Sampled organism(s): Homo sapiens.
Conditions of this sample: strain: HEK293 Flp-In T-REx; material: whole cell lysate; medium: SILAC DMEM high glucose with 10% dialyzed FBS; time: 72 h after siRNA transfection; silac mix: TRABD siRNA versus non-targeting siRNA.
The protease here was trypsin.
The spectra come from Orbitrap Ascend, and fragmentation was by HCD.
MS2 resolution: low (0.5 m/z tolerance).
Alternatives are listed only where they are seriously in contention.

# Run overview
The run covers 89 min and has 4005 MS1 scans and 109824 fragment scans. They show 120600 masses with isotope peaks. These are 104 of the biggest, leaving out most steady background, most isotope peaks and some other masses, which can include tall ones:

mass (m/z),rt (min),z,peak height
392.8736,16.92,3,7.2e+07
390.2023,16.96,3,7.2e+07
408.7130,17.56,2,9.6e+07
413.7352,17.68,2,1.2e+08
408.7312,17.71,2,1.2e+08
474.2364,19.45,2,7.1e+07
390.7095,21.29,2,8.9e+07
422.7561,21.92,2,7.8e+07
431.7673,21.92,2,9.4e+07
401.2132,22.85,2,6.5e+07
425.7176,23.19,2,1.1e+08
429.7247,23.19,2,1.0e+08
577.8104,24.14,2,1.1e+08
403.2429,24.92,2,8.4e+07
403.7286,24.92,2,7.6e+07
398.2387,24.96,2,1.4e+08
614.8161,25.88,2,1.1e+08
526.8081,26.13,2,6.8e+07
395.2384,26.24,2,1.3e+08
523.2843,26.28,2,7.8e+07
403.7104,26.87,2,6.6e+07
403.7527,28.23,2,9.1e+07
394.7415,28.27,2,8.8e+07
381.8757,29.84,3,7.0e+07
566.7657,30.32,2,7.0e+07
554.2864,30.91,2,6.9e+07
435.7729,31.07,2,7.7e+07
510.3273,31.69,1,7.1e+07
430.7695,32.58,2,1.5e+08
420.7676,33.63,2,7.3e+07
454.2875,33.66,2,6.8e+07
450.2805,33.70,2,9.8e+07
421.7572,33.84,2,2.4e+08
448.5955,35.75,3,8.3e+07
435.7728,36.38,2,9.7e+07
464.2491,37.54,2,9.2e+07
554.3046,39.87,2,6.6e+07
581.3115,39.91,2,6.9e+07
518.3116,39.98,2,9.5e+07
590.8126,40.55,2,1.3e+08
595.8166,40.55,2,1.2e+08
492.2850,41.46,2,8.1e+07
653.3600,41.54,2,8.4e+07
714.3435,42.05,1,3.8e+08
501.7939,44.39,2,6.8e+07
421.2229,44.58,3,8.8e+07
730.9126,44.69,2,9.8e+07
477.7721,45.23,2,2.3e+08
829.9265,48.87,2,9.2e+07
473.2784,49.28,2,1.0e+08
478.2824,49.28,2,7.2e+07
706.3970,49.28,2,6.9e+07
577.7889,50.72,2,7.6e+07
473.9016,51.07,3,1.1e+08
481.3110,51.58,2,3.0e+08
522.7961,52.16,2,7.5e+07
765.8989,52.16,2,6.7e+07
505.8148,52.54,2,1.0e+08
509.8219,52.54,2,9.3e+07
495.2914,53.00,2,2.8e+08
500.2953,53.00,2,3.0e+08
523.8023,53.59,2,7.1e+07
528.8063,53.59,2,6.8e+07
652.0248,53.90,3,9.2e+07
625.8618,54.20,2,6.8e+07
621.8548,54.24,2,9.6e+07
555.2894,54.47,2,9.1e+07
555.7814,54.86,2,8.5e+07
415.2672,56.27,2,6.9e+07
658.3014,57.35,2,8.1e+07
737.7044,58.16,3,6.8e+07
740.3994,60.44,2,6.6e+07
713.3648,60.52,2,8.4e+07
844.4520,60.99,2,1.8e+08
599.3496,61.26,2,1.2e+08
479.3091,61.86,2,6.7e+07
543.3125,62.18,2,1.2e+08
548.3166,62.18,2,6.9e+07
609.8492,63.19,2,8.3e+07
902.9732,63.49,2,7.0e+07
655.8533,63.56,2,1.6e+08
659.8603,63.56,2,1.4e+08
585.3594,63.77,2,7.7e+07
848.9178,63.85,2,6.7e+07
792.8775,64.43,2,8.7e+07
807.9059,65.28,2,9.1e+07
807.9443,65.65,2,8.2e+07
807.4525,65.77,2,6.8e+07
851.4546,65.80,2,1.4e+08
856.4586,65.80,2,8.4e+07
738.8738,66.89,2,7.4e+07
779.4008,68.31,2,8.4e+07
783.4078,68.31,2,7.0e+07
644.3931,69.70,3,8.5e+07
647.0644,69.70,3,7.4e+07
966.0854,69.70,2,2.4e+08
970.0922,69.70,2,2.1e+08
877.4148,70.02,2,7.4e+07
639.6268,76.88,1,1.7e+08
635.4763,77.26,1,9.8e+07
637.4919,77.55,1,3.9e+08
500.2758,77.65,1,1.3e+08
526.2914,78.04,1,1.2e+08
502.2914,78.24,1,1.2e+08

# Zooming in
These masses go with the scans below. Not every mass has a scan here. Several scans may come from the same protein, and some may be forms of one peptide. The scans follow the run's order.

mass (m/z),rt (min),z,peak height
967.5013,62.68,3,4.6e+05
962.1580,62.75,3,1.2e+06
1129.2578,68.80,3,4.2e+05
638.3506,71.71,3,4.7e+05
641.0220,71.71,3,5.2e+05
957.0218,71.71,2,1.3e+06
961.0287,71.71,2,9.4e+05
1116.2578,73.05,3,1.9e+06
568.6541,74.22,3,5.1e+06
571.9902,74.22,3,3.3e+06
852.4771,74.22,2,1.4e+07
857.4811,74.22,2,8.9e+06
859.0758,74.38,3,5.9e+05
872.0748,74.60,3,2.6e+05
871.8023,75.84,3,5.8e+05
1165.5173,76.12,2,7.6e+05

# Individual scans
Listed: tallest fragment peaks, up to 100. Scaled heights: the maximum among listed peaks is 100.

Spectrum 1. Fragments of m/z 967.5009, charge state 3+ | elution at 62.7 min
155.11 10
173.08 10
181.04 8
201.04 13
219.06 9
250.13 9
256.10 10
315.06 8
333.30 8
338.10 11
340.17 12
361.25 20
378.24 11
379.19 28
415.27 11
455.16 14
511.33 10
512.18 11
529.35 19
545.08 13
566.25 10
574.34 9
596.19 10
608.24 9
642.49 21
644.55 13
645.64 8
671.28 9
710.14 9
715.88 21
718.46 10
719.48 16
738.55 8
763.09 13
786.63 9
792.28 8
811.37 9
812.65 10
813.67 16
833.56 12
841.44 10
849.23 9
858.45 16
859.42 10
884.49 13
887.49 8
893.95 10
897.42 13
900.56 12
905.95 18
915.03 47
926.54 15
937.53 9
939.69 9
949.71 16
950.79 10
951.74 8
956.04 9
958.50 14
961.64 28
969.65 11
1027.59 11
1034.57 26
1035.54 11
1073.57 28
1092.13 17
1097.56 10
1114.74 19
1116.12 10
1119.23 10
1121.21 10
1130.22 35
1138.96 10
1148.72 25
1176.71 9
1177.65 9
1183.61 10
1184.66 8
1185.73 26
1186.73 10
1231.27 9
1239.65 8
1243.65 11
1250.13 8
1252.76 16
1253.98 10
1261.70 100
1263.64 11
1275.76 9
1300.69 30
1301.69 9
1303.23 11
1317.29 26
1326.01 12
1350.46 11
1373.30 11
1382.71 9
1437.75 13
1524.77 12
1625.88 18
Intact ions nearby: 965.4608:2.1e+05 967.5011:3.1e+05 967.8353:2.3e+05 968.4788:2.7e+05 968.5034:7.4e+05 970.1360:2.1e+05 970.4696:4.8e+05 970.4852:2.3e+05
Interpretation: K[Label:13C(6)15N(2)]IEPELDGSAQVTSHDASTNGLINFIK[Label:13C(6)15N(2)] - 99%
Labelled peaks: 1261.70: y24++ | 1130.22: b22++ | 1300.69: y12 | 961.64: p-H2O+++ | 379.19: b3 | 1073.57: b21++ | 1185.73: y11 | 1317.29: b25++ or y25-H2O++ | 1034.57: y20++ | 1148.72: y22++ | 642.49: y5 | 361.25: b3-H2O | 529.35: y4 | 1114.74: y10 | 1625.88: y15 | 1092.13: y21++ | 719.48: y13++ | 858.45: b16++ | 813.67: y15++ | 926.54: y8 | 763.09: y14++ | 1437.75: y13 | 833.56: b7 | 1524.77: y14 | 1243.65: b24++ | 415.27: y3 | 378.24: y6++ | 1027.59: y9 | 812.65: y7 | 511.33: y4-H2O | 893.95: b17++ | 1121.21: b22-H2O++ | 718.46: b6 | 155.11: y1 | 1382.71: y26++ | 1301.69: y12 M+1 | 937.53: b18++ | 1176.71: b11 | 1275.76: b12 | 738.55: y6-NH3

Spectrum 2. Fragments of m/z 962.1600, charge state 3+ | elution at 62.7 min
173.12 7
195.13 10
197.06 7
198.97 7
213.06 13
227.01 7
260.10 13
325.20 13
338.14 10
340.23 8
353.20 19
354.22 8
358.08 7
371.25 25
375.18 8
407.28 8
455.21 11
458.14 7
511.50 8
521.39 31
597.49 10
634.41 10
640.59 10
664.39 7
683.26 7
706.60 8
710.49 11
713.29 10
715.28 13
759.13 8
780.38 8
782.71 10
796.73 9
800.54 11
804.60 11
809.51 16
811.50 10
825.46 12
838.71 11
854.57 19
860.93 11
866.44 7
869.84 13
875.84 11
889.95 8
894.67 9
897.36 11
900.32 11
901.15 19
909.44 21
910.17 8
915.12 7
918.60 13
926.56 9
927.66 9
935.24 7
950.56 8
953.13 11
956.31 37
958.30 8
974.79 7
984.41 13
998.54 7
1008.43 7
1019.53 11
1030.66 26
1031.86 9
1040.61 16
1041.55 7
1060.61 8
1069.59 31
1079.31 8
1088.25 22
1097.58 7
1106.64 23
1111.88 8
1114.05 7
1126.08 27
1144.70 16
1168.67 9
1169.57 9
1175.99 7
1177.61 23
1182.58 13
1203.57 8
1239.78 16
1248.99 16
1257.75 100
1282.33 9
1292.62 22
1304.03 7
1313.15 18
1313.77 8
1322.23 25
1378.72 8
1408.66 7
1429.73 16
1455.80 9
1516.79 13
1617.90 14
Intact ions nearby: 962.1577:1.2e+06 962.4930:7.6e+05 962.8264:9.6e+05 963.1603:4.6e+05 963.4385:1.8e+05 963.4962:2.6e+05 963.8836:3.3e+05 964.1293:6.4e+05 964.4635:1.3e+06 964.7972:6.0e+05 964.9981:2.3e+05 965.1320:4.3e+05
Interpretation: KIEPELDGSAQVTSHDASTNGLINFIK - 99%
Labelled peaks: 1257.75: y24++ | 956.31: p-H2O+++ | 521.39: y4 | 1069.59: b21++ | 1126.08: b22++ | 1030.66: y20++ | 371.25: b3 | 1322.23: y25++ | 1177.61: y11 | 1106.64: y10 | 1088.25: y21++ | 1292.62: y12 | 353.20: b3-H2O | 854.57: b16++ or a8 | 1313.15: b25++ or y25-H2O++ | 1144.70: y22++ | 1040.61: b10 | 809.51: y15++ | 1429.73: y13 | 1239.78: b24++ or a12 | 1617.90: y15 | 918.60: y8 | 260.10: y2 | 1182.58: b23++ | 984.41: b19++ | 715.28: y13++ | 1516.79: y14 | 825.46: b7 | 1019.53: y9 | 710.49: b6 | 804.60: y7 | 634.41: y5 | 597.49: b5 | 1168.67: b11 | 1455.80: b14 | 889.95: b17++ | 407.28: y3 | 1378.72: y26++ | 706.60: y13-H2O++ | 759.13: y14++ | 1060.61: b21-H2O++ | 1041.55: b10 M+1

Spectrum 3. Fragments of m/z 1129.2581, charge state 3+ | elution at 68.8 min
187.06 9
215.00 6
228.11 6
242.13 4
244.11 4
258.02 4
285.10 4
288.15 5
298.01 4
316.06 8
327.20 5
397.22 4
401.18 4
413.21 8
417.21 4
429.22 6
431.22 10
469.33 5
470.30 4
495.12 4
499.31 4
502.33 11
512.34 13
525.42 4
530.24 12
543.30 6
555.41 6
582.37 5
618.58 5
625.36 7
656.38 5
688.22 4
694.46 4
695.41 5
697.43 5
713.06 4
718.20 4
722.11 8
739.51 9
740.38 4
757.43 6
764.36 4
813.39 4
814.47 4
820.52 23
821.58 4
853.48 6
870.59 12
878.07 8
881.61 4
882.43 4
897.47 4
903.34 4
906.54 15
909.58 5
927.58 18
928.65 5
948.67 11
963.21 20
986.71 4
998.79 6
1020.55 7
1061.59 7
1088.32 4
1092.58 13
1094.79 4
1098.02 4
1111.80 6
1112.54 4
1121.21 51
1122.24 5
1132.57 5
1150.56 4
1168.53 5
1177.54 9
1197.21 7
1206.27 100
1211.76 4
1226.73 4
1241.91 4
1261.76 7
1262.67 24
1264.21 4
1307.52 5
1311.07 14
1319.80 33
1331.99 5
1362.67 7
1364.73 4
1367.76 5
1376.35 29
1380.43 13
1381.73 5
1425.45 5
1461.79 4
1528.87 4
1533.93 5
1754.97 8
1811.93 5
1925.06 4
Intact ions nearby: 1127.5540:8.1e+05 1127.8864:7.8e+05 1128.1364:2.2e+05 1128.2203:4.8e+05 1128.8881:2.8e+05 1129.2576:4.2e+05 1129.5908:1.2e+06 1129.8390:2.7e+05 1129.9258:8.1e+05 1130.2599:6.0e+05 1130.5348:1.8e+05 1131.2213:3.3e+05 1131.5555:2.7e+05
Interpretation: no reliable match

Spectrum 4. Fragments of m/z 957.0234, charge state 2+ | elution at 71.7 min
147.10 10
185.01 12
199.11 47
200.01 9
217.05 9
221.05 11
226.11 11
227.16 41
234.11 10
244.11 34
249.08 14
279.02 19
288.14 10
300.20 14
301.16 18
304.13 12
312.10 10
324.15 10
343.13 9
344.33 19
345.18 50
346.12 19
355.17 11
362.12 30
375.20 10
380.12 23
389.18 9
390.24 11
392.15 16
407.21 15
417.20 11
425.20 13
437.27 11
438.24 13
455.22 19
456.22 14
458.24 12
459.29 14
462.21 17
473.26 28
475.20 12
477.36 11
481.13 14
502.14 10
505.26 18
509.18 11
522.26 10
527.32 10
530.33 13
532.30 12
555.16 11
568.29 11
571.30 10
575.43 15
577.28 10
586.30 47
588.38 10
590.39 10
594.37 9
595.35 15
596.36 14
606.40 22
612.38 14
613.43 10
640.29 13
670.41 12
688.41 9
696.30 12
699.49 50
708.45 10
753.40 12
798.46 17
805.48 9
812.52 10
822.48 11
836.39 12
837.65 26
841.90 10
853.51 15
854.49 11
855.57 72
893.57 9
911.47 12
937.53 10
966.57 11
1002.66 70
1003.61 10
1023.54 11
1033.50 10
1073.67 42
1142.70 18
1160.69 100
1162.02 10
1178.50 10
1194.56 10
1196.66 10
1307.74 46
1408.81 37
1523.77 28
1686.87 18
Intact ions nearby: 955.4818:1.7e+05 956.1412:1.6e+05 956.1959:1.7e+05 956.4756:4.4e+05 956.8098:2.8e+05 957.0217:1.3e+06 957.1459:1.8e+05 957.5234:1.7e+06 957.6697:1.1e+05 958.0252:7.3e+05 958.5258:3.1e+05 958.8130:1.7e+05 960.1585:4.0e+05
Interpretation: LLYDTFSAFGVILQTPK - 99%
Labelled peaks: 1160.69: y11 | 855.57: y8 | 1002.66: y9 | 699.49: y6 | 345.18: y3 | 199.11: a2 | 586.30: y5 | 1307.74: y12 | 1073.67: y10 | 227.16: b2 | 1408.81: y13 | 244.11: y2 | 362.12: a3 | 1523.77: y14 | 473.26: y4 | 606.40: b5 | 455.22: y4-H2O | 1686.87: y15 | 1142.70: y11-H2O | 505.26: b4 | 798.46: y7 | 753.40: b6 | 911.47: b8 | 226.11: y2-H2O | 822.48: b7-H2O | 477.36: a4 | 390.24: b3 | 1003.61: y9 M+1 | 1196.66: b11-H2O | 147.10: y1 | 588.38: b5-H2O | 812.52: a7

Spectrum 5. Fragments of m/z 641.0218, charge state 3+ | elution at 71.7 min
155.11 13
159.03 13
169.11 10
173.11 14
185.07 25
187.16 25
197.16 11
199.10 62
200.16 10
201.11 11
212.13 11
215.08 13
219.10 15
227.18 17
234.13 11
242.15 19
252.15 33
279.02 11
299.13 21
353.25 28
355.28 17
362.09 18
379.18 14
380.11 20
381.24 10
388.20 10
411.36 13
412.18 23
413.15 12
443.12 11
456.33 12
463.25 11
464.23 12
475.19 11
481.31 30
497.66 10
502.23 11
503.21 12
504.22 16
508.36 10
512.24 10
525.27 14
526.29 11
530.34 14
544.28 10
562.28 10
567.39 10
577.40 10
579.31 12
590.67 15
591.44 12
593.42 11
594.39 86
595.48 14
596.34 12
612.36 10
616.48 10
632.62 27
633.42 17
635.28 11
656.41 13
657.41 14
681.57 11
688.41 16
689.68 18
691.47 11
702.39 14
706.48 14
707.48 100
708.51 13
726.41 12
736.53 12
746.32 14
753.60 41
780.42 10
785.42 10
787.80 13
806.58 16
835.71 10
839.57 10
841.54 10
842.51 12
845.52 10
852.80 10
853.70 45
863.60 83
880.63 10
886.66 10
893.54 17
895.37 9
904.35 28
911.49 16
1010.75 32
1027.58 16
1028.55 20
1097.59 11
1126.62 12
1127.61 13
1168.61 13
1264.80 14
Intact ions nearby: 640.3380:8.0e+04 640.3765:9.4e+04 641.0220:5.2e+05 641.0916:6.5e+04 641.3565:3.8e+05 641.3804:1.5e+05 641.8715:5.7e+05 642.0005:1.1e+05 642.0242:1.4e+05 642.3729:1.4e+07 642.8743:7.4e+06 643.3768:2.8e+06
Compared with scan 4, the neutral mass is about 8.01 Da heavier. Shared peaks include that scan's b2, b6 and b8. Moved by the same mass: that scan's y1 to 155.11, y2 to 252.15, y3 to 353.25, y4 to 481.31, y5 to 594.39.
Interpretation: LLYDTFSAFGVILQTPK[Label:13C(6)15N(2)] - 99%
Labelled peaks: 707.48: y6 | 594.39: y5 | 863.60: y8 | 199.10: a2 | 753.60: b6 | 252.15: y2 | 1010.75: y9 | 481.31: y4 | 353.25: y3 | 227.18: b2 | 806.58: y7 | 911.49: b8 | 595.48: y5 M+1 | 1168.61: y11 | 708.51: y6 M+1 | 155.11: y1 | 456.33: b8++ | 463.25: y4-H2O | 1097.59: b10-H2O | 577.40: y5-NH3 | 835.71: b15++

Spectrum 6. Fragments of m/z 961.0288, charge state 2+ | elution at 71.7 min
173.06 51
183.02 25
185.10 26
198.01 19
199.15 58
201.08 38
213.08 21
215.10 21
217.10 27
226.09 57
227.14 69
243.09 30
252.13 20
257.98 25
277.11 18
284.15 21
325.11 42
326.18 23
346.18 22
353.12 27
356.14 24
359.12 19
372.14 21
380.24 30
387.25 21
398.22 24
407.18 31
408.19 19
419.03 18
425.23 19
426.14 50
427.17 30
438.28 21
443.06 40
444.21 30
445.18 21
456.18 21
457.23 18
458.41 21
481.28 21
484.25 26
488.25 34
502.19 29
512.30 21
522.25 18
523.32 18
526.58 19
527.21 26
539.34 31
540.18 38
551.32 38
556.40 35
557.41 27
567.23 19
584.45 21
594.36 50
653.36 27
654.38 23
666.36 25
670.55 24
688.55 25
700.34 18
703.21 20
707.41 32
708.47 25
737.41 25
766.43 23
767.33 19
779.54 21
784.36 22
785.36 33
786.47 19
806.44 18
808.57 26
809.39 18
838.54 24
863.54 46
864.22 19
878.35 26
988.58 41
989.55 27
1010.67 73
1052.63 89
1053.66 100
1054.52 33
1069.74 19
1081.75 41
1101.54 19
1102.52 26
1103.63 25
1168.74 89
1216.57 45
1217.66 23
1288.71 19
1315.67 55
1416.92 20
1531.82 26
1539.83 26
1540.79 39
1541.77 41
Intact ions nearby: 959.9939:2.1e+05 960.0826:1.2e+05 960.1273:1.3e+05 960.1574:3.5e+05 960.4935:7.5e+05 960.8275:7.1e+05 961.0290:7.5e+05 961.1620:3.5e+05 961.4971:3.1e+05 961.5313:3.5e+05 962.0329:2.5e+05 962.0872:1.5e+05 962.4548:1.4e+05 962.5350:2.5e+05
Same neutral mass as scan 5, at another charge and at about the same time. Shared peaks include scan 5's y3, y4, y5, y6, y7, y8, y9 and y11.
Interpretation: LLYDTFSAFGVILQTPK[Label:13C(6)15N(2)] - 99%
Labelled peaks: 1168.74: y11 | 1010.67: y9 | 227.14: b2 | 199.15: a2 | 1315.67: y12 | 594.36: y5 | 863.54: y8 | 1081.75: y10 | 707.41: y6 | 353.12: y3 | 1531.82: y14 | 766.43: y14++ | 481.28: y4 | 372.14: b3-H2O | 1416.92: y13 | 252.13: y2 | 806.44: y7

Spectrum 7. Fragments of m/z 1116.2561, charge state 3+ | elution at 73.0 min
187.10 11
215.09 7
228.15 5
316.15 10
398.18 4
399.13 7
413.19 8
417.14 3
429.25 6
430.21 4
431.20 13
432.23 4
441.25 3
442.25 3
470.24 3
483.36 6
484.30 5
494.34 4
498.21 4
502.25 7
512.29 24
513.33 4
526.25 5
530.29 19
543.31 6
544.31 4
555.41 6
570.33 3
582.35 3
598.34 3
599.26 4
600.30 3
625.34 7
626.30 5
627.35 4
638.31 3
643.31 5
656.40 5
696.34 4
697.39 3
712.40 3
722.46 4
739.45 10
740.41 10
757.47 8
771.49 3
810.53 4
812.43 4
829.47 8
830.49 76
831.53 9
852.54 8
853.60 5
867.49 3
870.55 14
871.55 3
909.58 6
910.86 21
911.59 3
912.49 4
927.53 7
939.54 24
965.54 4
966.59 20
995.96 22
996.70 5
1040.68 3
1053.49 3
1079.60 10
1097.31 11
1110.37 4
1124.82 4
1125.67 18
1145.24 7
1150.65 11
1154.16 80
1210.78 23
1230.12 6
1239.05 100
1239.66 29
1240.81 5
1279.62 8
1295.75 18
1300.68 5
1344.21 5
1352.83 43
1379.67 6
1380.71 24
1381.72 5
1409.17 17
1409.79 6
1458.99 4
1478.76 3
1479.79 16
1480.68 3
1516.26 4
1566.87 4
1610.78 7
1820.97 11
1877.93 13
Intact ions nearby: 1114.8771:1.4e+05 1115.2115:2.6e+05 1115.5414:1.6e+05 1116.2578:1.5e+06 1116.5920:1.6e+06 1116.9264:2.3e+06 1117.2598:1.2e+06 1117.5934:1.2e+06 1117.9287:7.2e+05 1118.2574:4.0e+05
Interpretation: TITDVINIGIGGSDLGPLMVTEALK[Label:13C(6)15N(2)]PYSSGGPR[Label:13C(6)15N(4)] - 99%
Labelled peaks: 1239.05: y25++ | 1154.16: y23++ | 830.49: y8 | 1352.83: y27++ | 512.29: b5-H2O | 1380.71: y13 | 939.54: y18++ | 1210.78: y24++ | 995.96: y19++ | 910.86: y17++ | 966.59: y9 | 530.29: b5 | 1295.75: y26++ | 1125.67: y22++ or b23-H2O++ | 1409.17: y28++ | 1479.79: y14 | 870.55: b8 | 1877.93: y18 | 431.20: b4 | 1820.97: y17 | 1150.65: y11 | 1097.31: y21++ | 187.10: a2 | 1079.60: y10 | 739.45: b7-H2O | 316.15: b3 | 831.53: y8 M+1 | 413.19: b4-H2O | 757.47: b7 | 1279.62: y12 | 852.54: b8-H2O | 502.25: a5 | 625.34: b6-H2O | 215.09: b2 | 1610.78: y15 | 927.53: b9 | 909.58: b9-H2O | 483.36: y5 | 1381.72: y13 M+1 | 643.31: b6 | 853.60: b8-H2O M+1 | 1516.26: y30++ | 513.33: b5-H2O M+1 | 432.23: b4 M+1 | 1458.99: y29++ | 1566.87: y31++ | 1040.68: b10 | 1053.49: y20++ | 1480.68: y14 M+1 | 570.33: y6 | 871.55: b8 M+1

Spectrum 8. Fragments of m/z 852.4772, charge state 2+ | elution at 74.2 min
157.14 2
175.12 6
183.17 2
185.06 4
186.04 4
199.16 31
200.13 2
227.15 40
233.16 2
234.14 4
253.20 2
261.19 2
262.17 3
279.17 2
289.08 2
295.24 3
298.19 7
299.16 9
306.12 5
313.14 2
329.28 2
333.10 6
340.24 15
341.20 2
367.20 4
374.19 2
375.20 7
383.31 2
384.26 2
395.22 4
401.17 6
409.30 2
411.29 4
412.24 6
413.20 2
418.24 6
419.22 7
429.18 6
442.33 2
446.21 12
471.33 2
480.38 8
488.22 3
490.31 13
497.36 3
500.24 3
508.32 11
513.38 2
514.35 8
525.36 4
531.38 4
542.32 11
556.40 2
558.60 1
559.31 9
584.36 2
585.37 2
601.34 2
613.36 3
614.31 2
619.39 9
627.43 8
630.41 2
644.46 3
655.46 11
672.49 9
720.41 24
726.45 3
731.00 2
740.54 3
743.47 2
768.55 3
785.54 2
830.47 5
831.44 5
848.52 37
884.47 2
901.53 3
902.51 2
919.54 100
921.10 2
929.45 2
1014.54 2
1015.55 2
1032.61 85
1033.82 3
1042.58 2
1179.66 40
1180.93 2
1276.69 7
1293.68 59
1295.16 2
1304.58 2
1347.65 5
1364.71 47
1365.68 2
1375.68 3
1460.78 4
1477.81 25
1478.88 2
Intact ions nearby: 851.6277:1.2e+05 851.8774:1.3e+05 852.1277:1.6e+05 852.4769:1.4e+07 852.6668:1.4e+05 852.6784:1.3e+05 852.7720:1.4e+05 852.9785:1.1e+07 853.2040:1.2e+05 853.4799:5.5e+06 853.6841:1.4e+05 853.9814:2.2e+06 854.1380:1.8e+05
Interpretation: ILLANFLAQTEALMR - 99%
Labelled peaks: 919.54: y8 | 1032.61: y9 | 1293.68: y11 | 1364.71: y12 | 1179.66: y10 | 227.15: b2 | 848.52: y7 | 199.16: a2 | 1477.81: y13 | 720.41: y6 | 340.24: b3 | 490.31: y4 | 508.32: b5-NH3 | 655.46: b6-NH3 | 619.39: y5 | 672.49: b6 | 419.22: y3 | 1276.69: y11-NH3 | 401.17: y3-H2O | 175.12: y1 | 306.12: y2 | 831.44: y7-NH3 | 830.47: y7-H2O | 1347.65: y12-NH3 | 411.29: b4 | 525.36: b5 | 1460.78: y13-NH3 | 768.55: b7-NH3 | 644.46: a6 | 901.53: y8-H2O | 497.36: a5 | 1015.55: y9-NH3 | 383.31: a4 | 157.14: y1-H2O | 601.34: y5-H2O | 1478.88: y13 M+1 | 1014.54: y9-H2O | 1365.68: y12 M+1 | 785.54: b7

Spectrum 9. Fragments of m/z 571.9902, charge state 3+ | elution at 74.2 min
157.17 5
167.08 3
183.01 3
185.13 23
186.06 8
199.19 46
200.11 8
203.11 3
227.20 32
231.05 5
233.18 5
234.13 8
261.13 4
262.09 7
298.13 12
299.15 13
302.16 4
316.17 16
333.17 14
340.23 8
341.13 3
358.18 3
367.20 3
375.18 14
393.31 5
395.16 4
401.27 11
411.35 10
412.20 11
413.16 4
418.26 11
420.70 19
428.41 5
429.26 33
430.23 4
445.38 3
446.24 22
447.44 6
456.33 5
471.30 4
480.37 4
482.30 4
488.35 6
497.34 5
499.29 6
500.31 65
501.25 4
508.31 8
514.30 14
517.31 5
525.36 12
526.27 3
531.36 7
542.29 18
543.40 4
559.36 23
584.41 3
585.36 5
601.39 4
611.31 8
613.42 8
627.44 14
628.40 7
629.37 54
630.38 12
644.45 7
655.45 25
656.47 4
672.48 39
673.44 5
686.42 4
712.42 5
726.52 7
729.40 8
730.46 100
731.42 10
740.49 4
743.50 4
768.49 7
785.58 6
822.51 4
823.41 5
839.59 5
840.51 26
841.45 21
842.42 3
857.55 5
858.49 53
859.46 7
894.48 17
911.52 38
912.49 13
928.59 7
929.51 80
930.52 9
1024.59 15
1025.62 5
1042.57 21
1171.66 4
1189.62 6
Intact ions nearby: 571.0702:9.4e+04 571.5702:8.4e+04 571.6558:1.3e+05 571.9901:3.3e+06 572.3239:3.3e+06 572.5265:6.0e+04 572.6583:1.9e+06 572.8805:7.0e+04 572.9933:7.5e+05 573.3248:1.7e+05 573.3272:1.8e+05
Relative to scan 8, the neutral mass is about 10.01 Da heavier. The peaks in common include scan 8's b2, b3, b4, b5, b6 and b7. Shifted by that mass: that scan's y1 to 185.13, y2 to 316.17, y3 to 429.26, y4 to 500.31, y5 to 629.37.
Interpretation: ILLANFLAQTEALMR[Label:13C(6)15N(4)] - 99%
Labelled peaks: 730.46: y6 | 929.51: y8 | 500.31: y4 | 629.37: y5 | 858.49: y7 | 199.19: a2 | 672.48: b6 | 429.26: y3 | 227.20: b2 | 655.45: b6-NH3 | 185.13: y1 | 1042.57: y9 | 316.17: y2 | 1024.59: y9-H2O | 299.15: y2-NH3 | 525.36: b5 | 298.13: y2-H2O | 630.38: y5 M+1 | 412.20: y3-NH3 | 411.35: b4 | 731.42: y6 M+1 | 930.52: y8 M+1 | 611.31: y5-H2O | 340.23: b3 | 508.31: b5-NH3 | 859.46: y7 M+1 | 768.49: b7-NH3 | 785.58: b7 | 1189.62: y10 | 673.44: b6 M+1 | 712.42: y6-H2O | 1025.62: y9-H2O M+1 | 501.25: y4 M+1 | 413.16: y3-NH3 M+1 | 430.23: y3 M+1 | 1171.66: y10-H2O | 656.47: b6-NH3 M+1 | 482.30: y4-H2O | 526.27: b5 M+1

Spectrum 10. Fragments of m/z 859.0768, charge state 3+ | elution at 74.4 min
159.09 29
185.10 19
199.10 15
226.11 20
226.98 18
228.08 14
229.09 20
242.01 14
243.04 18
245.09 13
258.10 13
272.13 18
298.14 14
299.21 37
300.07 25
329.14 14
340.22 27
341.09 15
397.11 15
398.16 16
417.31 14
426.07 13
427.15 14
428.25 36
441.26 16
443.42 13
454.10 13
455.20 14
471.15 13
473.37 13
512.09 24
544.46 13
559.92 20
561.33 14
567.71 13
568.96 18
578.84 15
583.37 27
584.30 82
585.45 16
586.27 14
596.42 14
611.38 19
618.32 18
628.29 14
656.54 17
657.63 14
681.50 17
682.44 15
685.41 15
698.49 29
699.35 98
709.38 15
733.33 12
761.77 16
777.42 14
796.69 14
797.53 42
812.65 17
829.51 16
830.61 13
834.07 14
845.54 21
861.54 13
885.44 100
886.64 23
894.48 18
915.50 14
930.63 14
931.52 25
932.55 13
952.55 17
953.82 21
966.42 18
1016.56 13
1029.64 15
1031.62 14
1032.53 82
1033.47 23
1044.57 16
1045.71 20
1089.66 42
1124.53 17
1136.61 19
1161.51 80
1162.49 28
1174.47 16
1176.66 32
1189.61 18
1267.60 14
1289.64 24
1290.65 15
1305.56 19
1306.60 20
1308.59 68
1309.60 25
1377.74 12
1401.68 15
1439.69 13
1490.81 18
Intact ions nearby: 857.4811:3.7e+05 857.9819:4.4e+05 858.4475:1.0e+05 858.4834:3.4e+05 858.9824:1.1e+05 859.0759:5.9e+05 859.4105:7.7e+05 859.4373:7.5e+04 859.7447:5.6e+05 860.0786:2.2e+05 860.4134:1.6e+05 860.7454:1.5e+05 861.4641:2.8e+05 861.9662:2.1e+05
Interpretation: VK[Label:13C(6)15N(2)]EFGIDPQNMFEFWDWVGGR[Label:13C(6)15N(4)] - 99%
Labelled peaks: 885.44: y7 | 699.35: y6 | 1032.53: y8 | 584.30: y5 | 1161.51: y9 | 1308.59: y10 | 797.53: b7 | 1089.66: b17++ | 299.21: y3 | 159.09: imm W | 1162.49: y9 M+1 | 1309.60: y10 M+1 | 1033.47: y8 M+1 | 559.92: b10-H2O++ | 185.10: y1 | 1136.61: b10 | 894.48: b8 | 568.96: b10++ | 585.45: y5 M+1 | 398.16: y4 | 242.01: y2 | 777.42: y12++ | 1267.60: b11 | 1439.69: y11 | 443.42: y7++

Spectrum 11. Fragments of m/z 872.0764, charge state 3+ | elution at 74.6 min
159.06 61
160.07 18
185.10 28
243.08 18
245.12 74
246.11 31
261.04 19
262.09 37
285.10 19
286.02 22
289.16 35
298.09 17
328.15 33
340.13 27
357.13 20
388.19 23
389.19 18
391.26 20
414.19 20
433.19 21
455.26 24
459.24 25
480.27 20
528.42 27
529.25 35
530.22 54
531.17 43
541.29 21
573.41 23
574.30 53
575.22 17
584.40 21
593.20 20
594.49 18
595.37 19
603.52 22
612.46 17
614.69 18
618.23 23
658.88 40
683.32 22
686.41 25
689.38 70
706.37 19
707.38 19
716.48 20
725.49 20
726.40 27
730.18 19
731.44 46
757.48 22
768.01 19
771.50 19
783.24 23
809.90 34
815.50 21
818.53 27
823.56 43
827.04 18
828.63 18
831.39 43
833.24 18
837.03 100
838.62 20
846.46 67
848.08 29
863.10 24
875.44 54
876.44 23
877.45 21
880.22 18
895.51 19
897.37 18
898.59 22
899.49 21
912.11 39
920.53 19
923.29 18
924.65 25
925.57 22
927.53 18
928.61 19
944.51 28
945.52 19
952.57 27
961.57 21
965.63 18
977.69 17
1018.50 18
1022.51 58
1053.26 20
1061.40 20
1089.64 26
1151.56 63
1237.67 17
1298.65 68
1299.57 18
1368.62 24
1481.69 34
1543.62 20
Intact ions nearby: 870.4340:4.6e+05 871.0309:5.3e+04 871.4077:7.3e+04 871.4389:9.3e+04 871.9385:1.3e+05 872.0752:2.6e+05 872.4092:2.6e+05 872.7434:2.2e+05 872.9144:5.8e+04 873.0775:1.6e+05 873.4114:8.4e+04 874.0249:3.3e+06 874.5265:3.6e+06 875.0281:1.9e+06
Interpretation: [Carbamidomethyl]-VKEFGIDPQNMFEFWDWVGGR - 60% or VK[Carbamidomethyl]EFGIDPQNMFEFWDWVGGR - 5%
The fragments leave the site open.
Labelled peaks (top candidate): 689.38: y6 | 1298.65: y10 | 846.46: b7 | 1151.56: y9 | 159.06: imm W | 1022.51: y8 | 875.44: y7 | 574.30: y5 | 731.44: b6 | 658.88: b11++ | 289.16: y3 | 876.44: y7 M+1 | 388.19: y4 | 584.40: b10-H2O++ | 1543.62: y12 | 414.19: b3 | 1299.57: y10 M+1 | 575.22: y5 M+1

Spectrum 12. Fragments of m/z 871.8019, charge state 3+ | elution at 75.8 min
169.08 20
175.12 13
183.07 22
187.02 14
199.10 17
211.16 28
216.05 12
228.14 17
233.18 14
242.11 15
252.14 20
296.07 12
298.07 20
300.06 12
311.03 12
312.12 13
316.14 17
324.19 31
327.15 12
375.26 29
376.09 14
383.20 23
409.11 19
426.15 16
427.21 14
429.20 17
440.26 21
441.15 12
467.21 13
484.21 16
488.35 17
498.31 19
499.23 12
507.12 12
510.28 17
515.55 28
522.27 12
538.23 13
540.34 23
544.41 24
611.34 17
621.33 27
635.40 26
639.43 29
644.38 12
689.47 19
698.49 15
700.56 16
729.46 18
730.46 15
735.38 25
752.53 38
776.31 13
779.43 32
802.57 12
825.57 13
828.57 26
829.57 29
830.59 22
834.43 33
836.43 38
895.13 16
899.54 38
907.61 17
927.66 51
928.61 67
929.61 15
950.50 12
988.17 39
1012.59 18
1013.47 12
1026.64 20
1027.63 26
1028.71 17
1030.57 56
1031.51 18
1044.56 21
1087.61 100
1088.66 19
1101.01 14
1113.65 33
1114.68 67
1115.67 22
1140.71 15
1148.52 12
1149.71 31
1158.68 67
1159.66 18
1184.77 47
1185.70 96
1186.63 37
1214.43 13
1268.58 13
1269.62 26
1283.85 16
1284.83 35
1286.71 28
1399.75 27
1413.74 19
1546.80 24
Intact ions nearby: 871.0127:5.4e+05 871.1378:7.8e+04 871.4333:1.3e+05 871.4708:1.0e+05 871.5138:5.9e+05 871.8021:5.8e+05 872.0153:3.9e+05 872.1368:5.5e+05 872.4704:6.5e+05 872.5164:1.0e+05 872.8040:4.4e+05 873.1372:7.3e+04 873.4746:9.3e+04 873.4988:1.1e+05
Interpretation: VSEPLLWELFLQAGPVVNTHMPK[Label:13C(6)15N(2)] - 99%
Labelled peaks: 1087.61: y10 | 1158.68: y11 | 1030.57: y9 | 988.17: y17++ | 834.43: y7 | 1149.71: y20++ | 639.43: b6 | 1286.71: y12 | 621.33: y5 | 1399.75: y13 | 735.38: y6 | 1546.80: y14 | 544.41: y10++ | 383.20: y3 | 1044.56: y18++ | 252.14: y2 | 169.08: b2-H2O | 1088.66: y10 M+1 | 498.31: a5 | 1012.59: y9-H2O | 1159.66: y11 M+1 | 1031.51: y9 M+1 | 316.14: b3 | 895.13: y16++ | 700.56: y13++ | 825.57: b7 | 1214.43: y21++ | 1013.47: y9-H2O M+1

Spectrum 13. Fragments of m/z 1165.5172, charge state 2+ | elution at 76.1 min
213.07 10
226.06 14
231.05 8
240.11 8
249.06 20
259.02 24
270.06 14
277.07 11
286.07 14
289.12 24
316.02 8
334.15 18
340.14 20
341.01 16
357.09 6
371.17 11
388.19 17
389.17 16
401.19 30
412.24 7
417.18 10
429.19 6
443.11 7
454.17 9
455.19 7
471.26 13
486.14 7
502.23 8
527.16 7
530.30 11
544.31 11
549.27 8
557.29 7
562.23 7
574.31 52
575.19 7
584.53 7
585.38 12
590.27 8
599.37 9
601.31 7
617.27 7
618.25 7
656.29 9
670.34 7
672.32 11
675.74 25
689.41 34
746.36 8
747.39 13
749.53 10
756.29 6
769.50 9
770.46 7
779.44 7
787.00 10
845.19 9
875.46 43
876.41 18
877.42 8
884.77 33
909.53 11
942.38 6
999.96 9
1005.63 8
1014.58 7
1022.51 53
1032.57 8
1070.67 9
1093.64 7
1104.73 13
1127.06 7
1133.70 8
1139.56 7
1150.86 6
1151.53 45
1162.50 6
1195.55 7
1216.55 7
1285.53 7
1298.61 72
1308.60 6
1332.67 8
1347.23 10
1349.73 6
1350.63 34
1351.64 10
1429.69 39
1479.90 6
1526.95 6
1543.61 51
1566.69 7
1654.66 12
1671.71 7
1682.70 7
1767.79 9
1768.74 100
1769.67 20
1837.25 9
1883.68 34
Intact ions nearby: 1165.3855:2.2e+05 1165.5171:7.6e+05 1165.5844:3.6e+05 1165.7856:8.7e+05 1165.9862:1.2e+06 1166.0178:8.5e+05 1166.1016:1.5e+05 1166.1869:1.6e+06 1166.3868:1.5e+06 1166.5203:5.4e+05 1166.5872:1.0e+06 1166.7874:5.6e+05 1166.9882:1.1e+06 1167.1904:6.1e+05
Interpretation: EFGIDPQNMFEFWDWVGGR - 99%
Labelled peaks: 1768.74: y14 | 1298.61: y10 | 1022.51: y8 | 574.31: y5 | 1543.61: y12 | 1151.53: y9 | 875.46: y7 | 1429.69: y11 | 689.41: y6 | 1883.68: y15 | 884.77: y14++ | 289.12: y3 | 259.02: b2-H2O | 249.06: a2 | 1769.67: y14 M+1 | 876.41: y7 M+1 | 334.15: b3 | 388.19: y4 | 1654.66: y13-NH3 | 371.17: y4-NH3 | 277.07: b2 | 544.31: b5-H2O | 672.32: y6-NH3 | 769.50: b7-H2O | 1032.57: b9 | 316.02: b3-H2O | 557.29: y5-NH3 | 1014.58: b9-H2O | 575.19: y5 M+1 | 562.23: b5 | 1671.71: y13 | 942.38: y15++ | 1308.60: b11 | 429.19: b4-H2O | 1162.50: b10-NH3

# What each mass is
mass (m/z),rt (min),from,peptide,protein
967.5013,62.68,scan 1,K[Label:13C(6)15N(2)]IEPELDGSAQVTSHDASTNGLINFIK[Label:13C(6)15N(2)],GPI
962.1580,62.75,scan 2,KIEPELDGSAQVTSHDASTNGLINFIK,GPI
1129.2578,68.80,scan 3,no label,-
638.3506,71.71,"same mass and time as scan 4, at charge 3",LLYDTFSAFGVILQTPK,SF3B4
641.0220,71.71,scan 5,LLYDTFSAFGVILQTPK[Label:13C(6)15N(2)],SF3B4
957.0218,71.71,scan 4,LLYDTFSAFGVILQTPK,SF3B4
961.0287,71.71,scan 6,LLYDTFSAFGVILQTPK[Label:13C(6)15N(2)],SF3B4
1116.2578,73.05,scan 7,TITDVINIGIGGSDLGPLMVTEALK[Label:13C(6)15N(2)]PYSSGGPR[Label:13C(6)15N(4)],GPI
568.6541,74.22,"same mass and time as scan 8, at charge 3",ILLANFLAQTEALMR,GPI
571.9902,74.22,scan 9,ILLANFLAQTEALMR[Label:13C(6)15N(4)],GPI
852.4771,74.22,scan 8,ILLANFLAQTEALMR,GPI
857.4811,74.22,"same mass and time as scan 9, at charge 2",ILLANFLAQTEALMR[Label:13C(6)15N(4)],GPI
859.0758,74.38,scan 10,VK[Label:13C(6)15N(2)]EFGIDPQNMFEFWDWVGGR[Label:13C(6)15N(4)],GPI
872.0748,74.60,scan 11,[Carbamidomethyl]-VKEFGIDPQNMFEFWDWVGGR (uncertain),"GPI, if the peptide is right"
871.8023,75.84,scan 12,VSEPLLWELFLQAGPVVNTHMPK[Label:13C(6)15N(2)],SF3B4
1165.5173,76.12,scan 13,EFGIDPQNMFEFWDWVGGR,GPI

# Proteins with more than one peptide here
- Scans 1, 2, 7, 8, 9, 10 and 13: 5 peptides of Glucose-6-phosphate isomerase (GPI, P06744). These scans cover residues 148-180, 253-273, 424-438 and 524-550 of its 558 residues. Scan 11 may belong here too.
- Scans 4, 5, 6 and 12: 2 peptides of Splicing factor 3B subunit 4 (SF3B4, Q15427). These scans cover residues 24-46 and 115-131 of its 424 residues.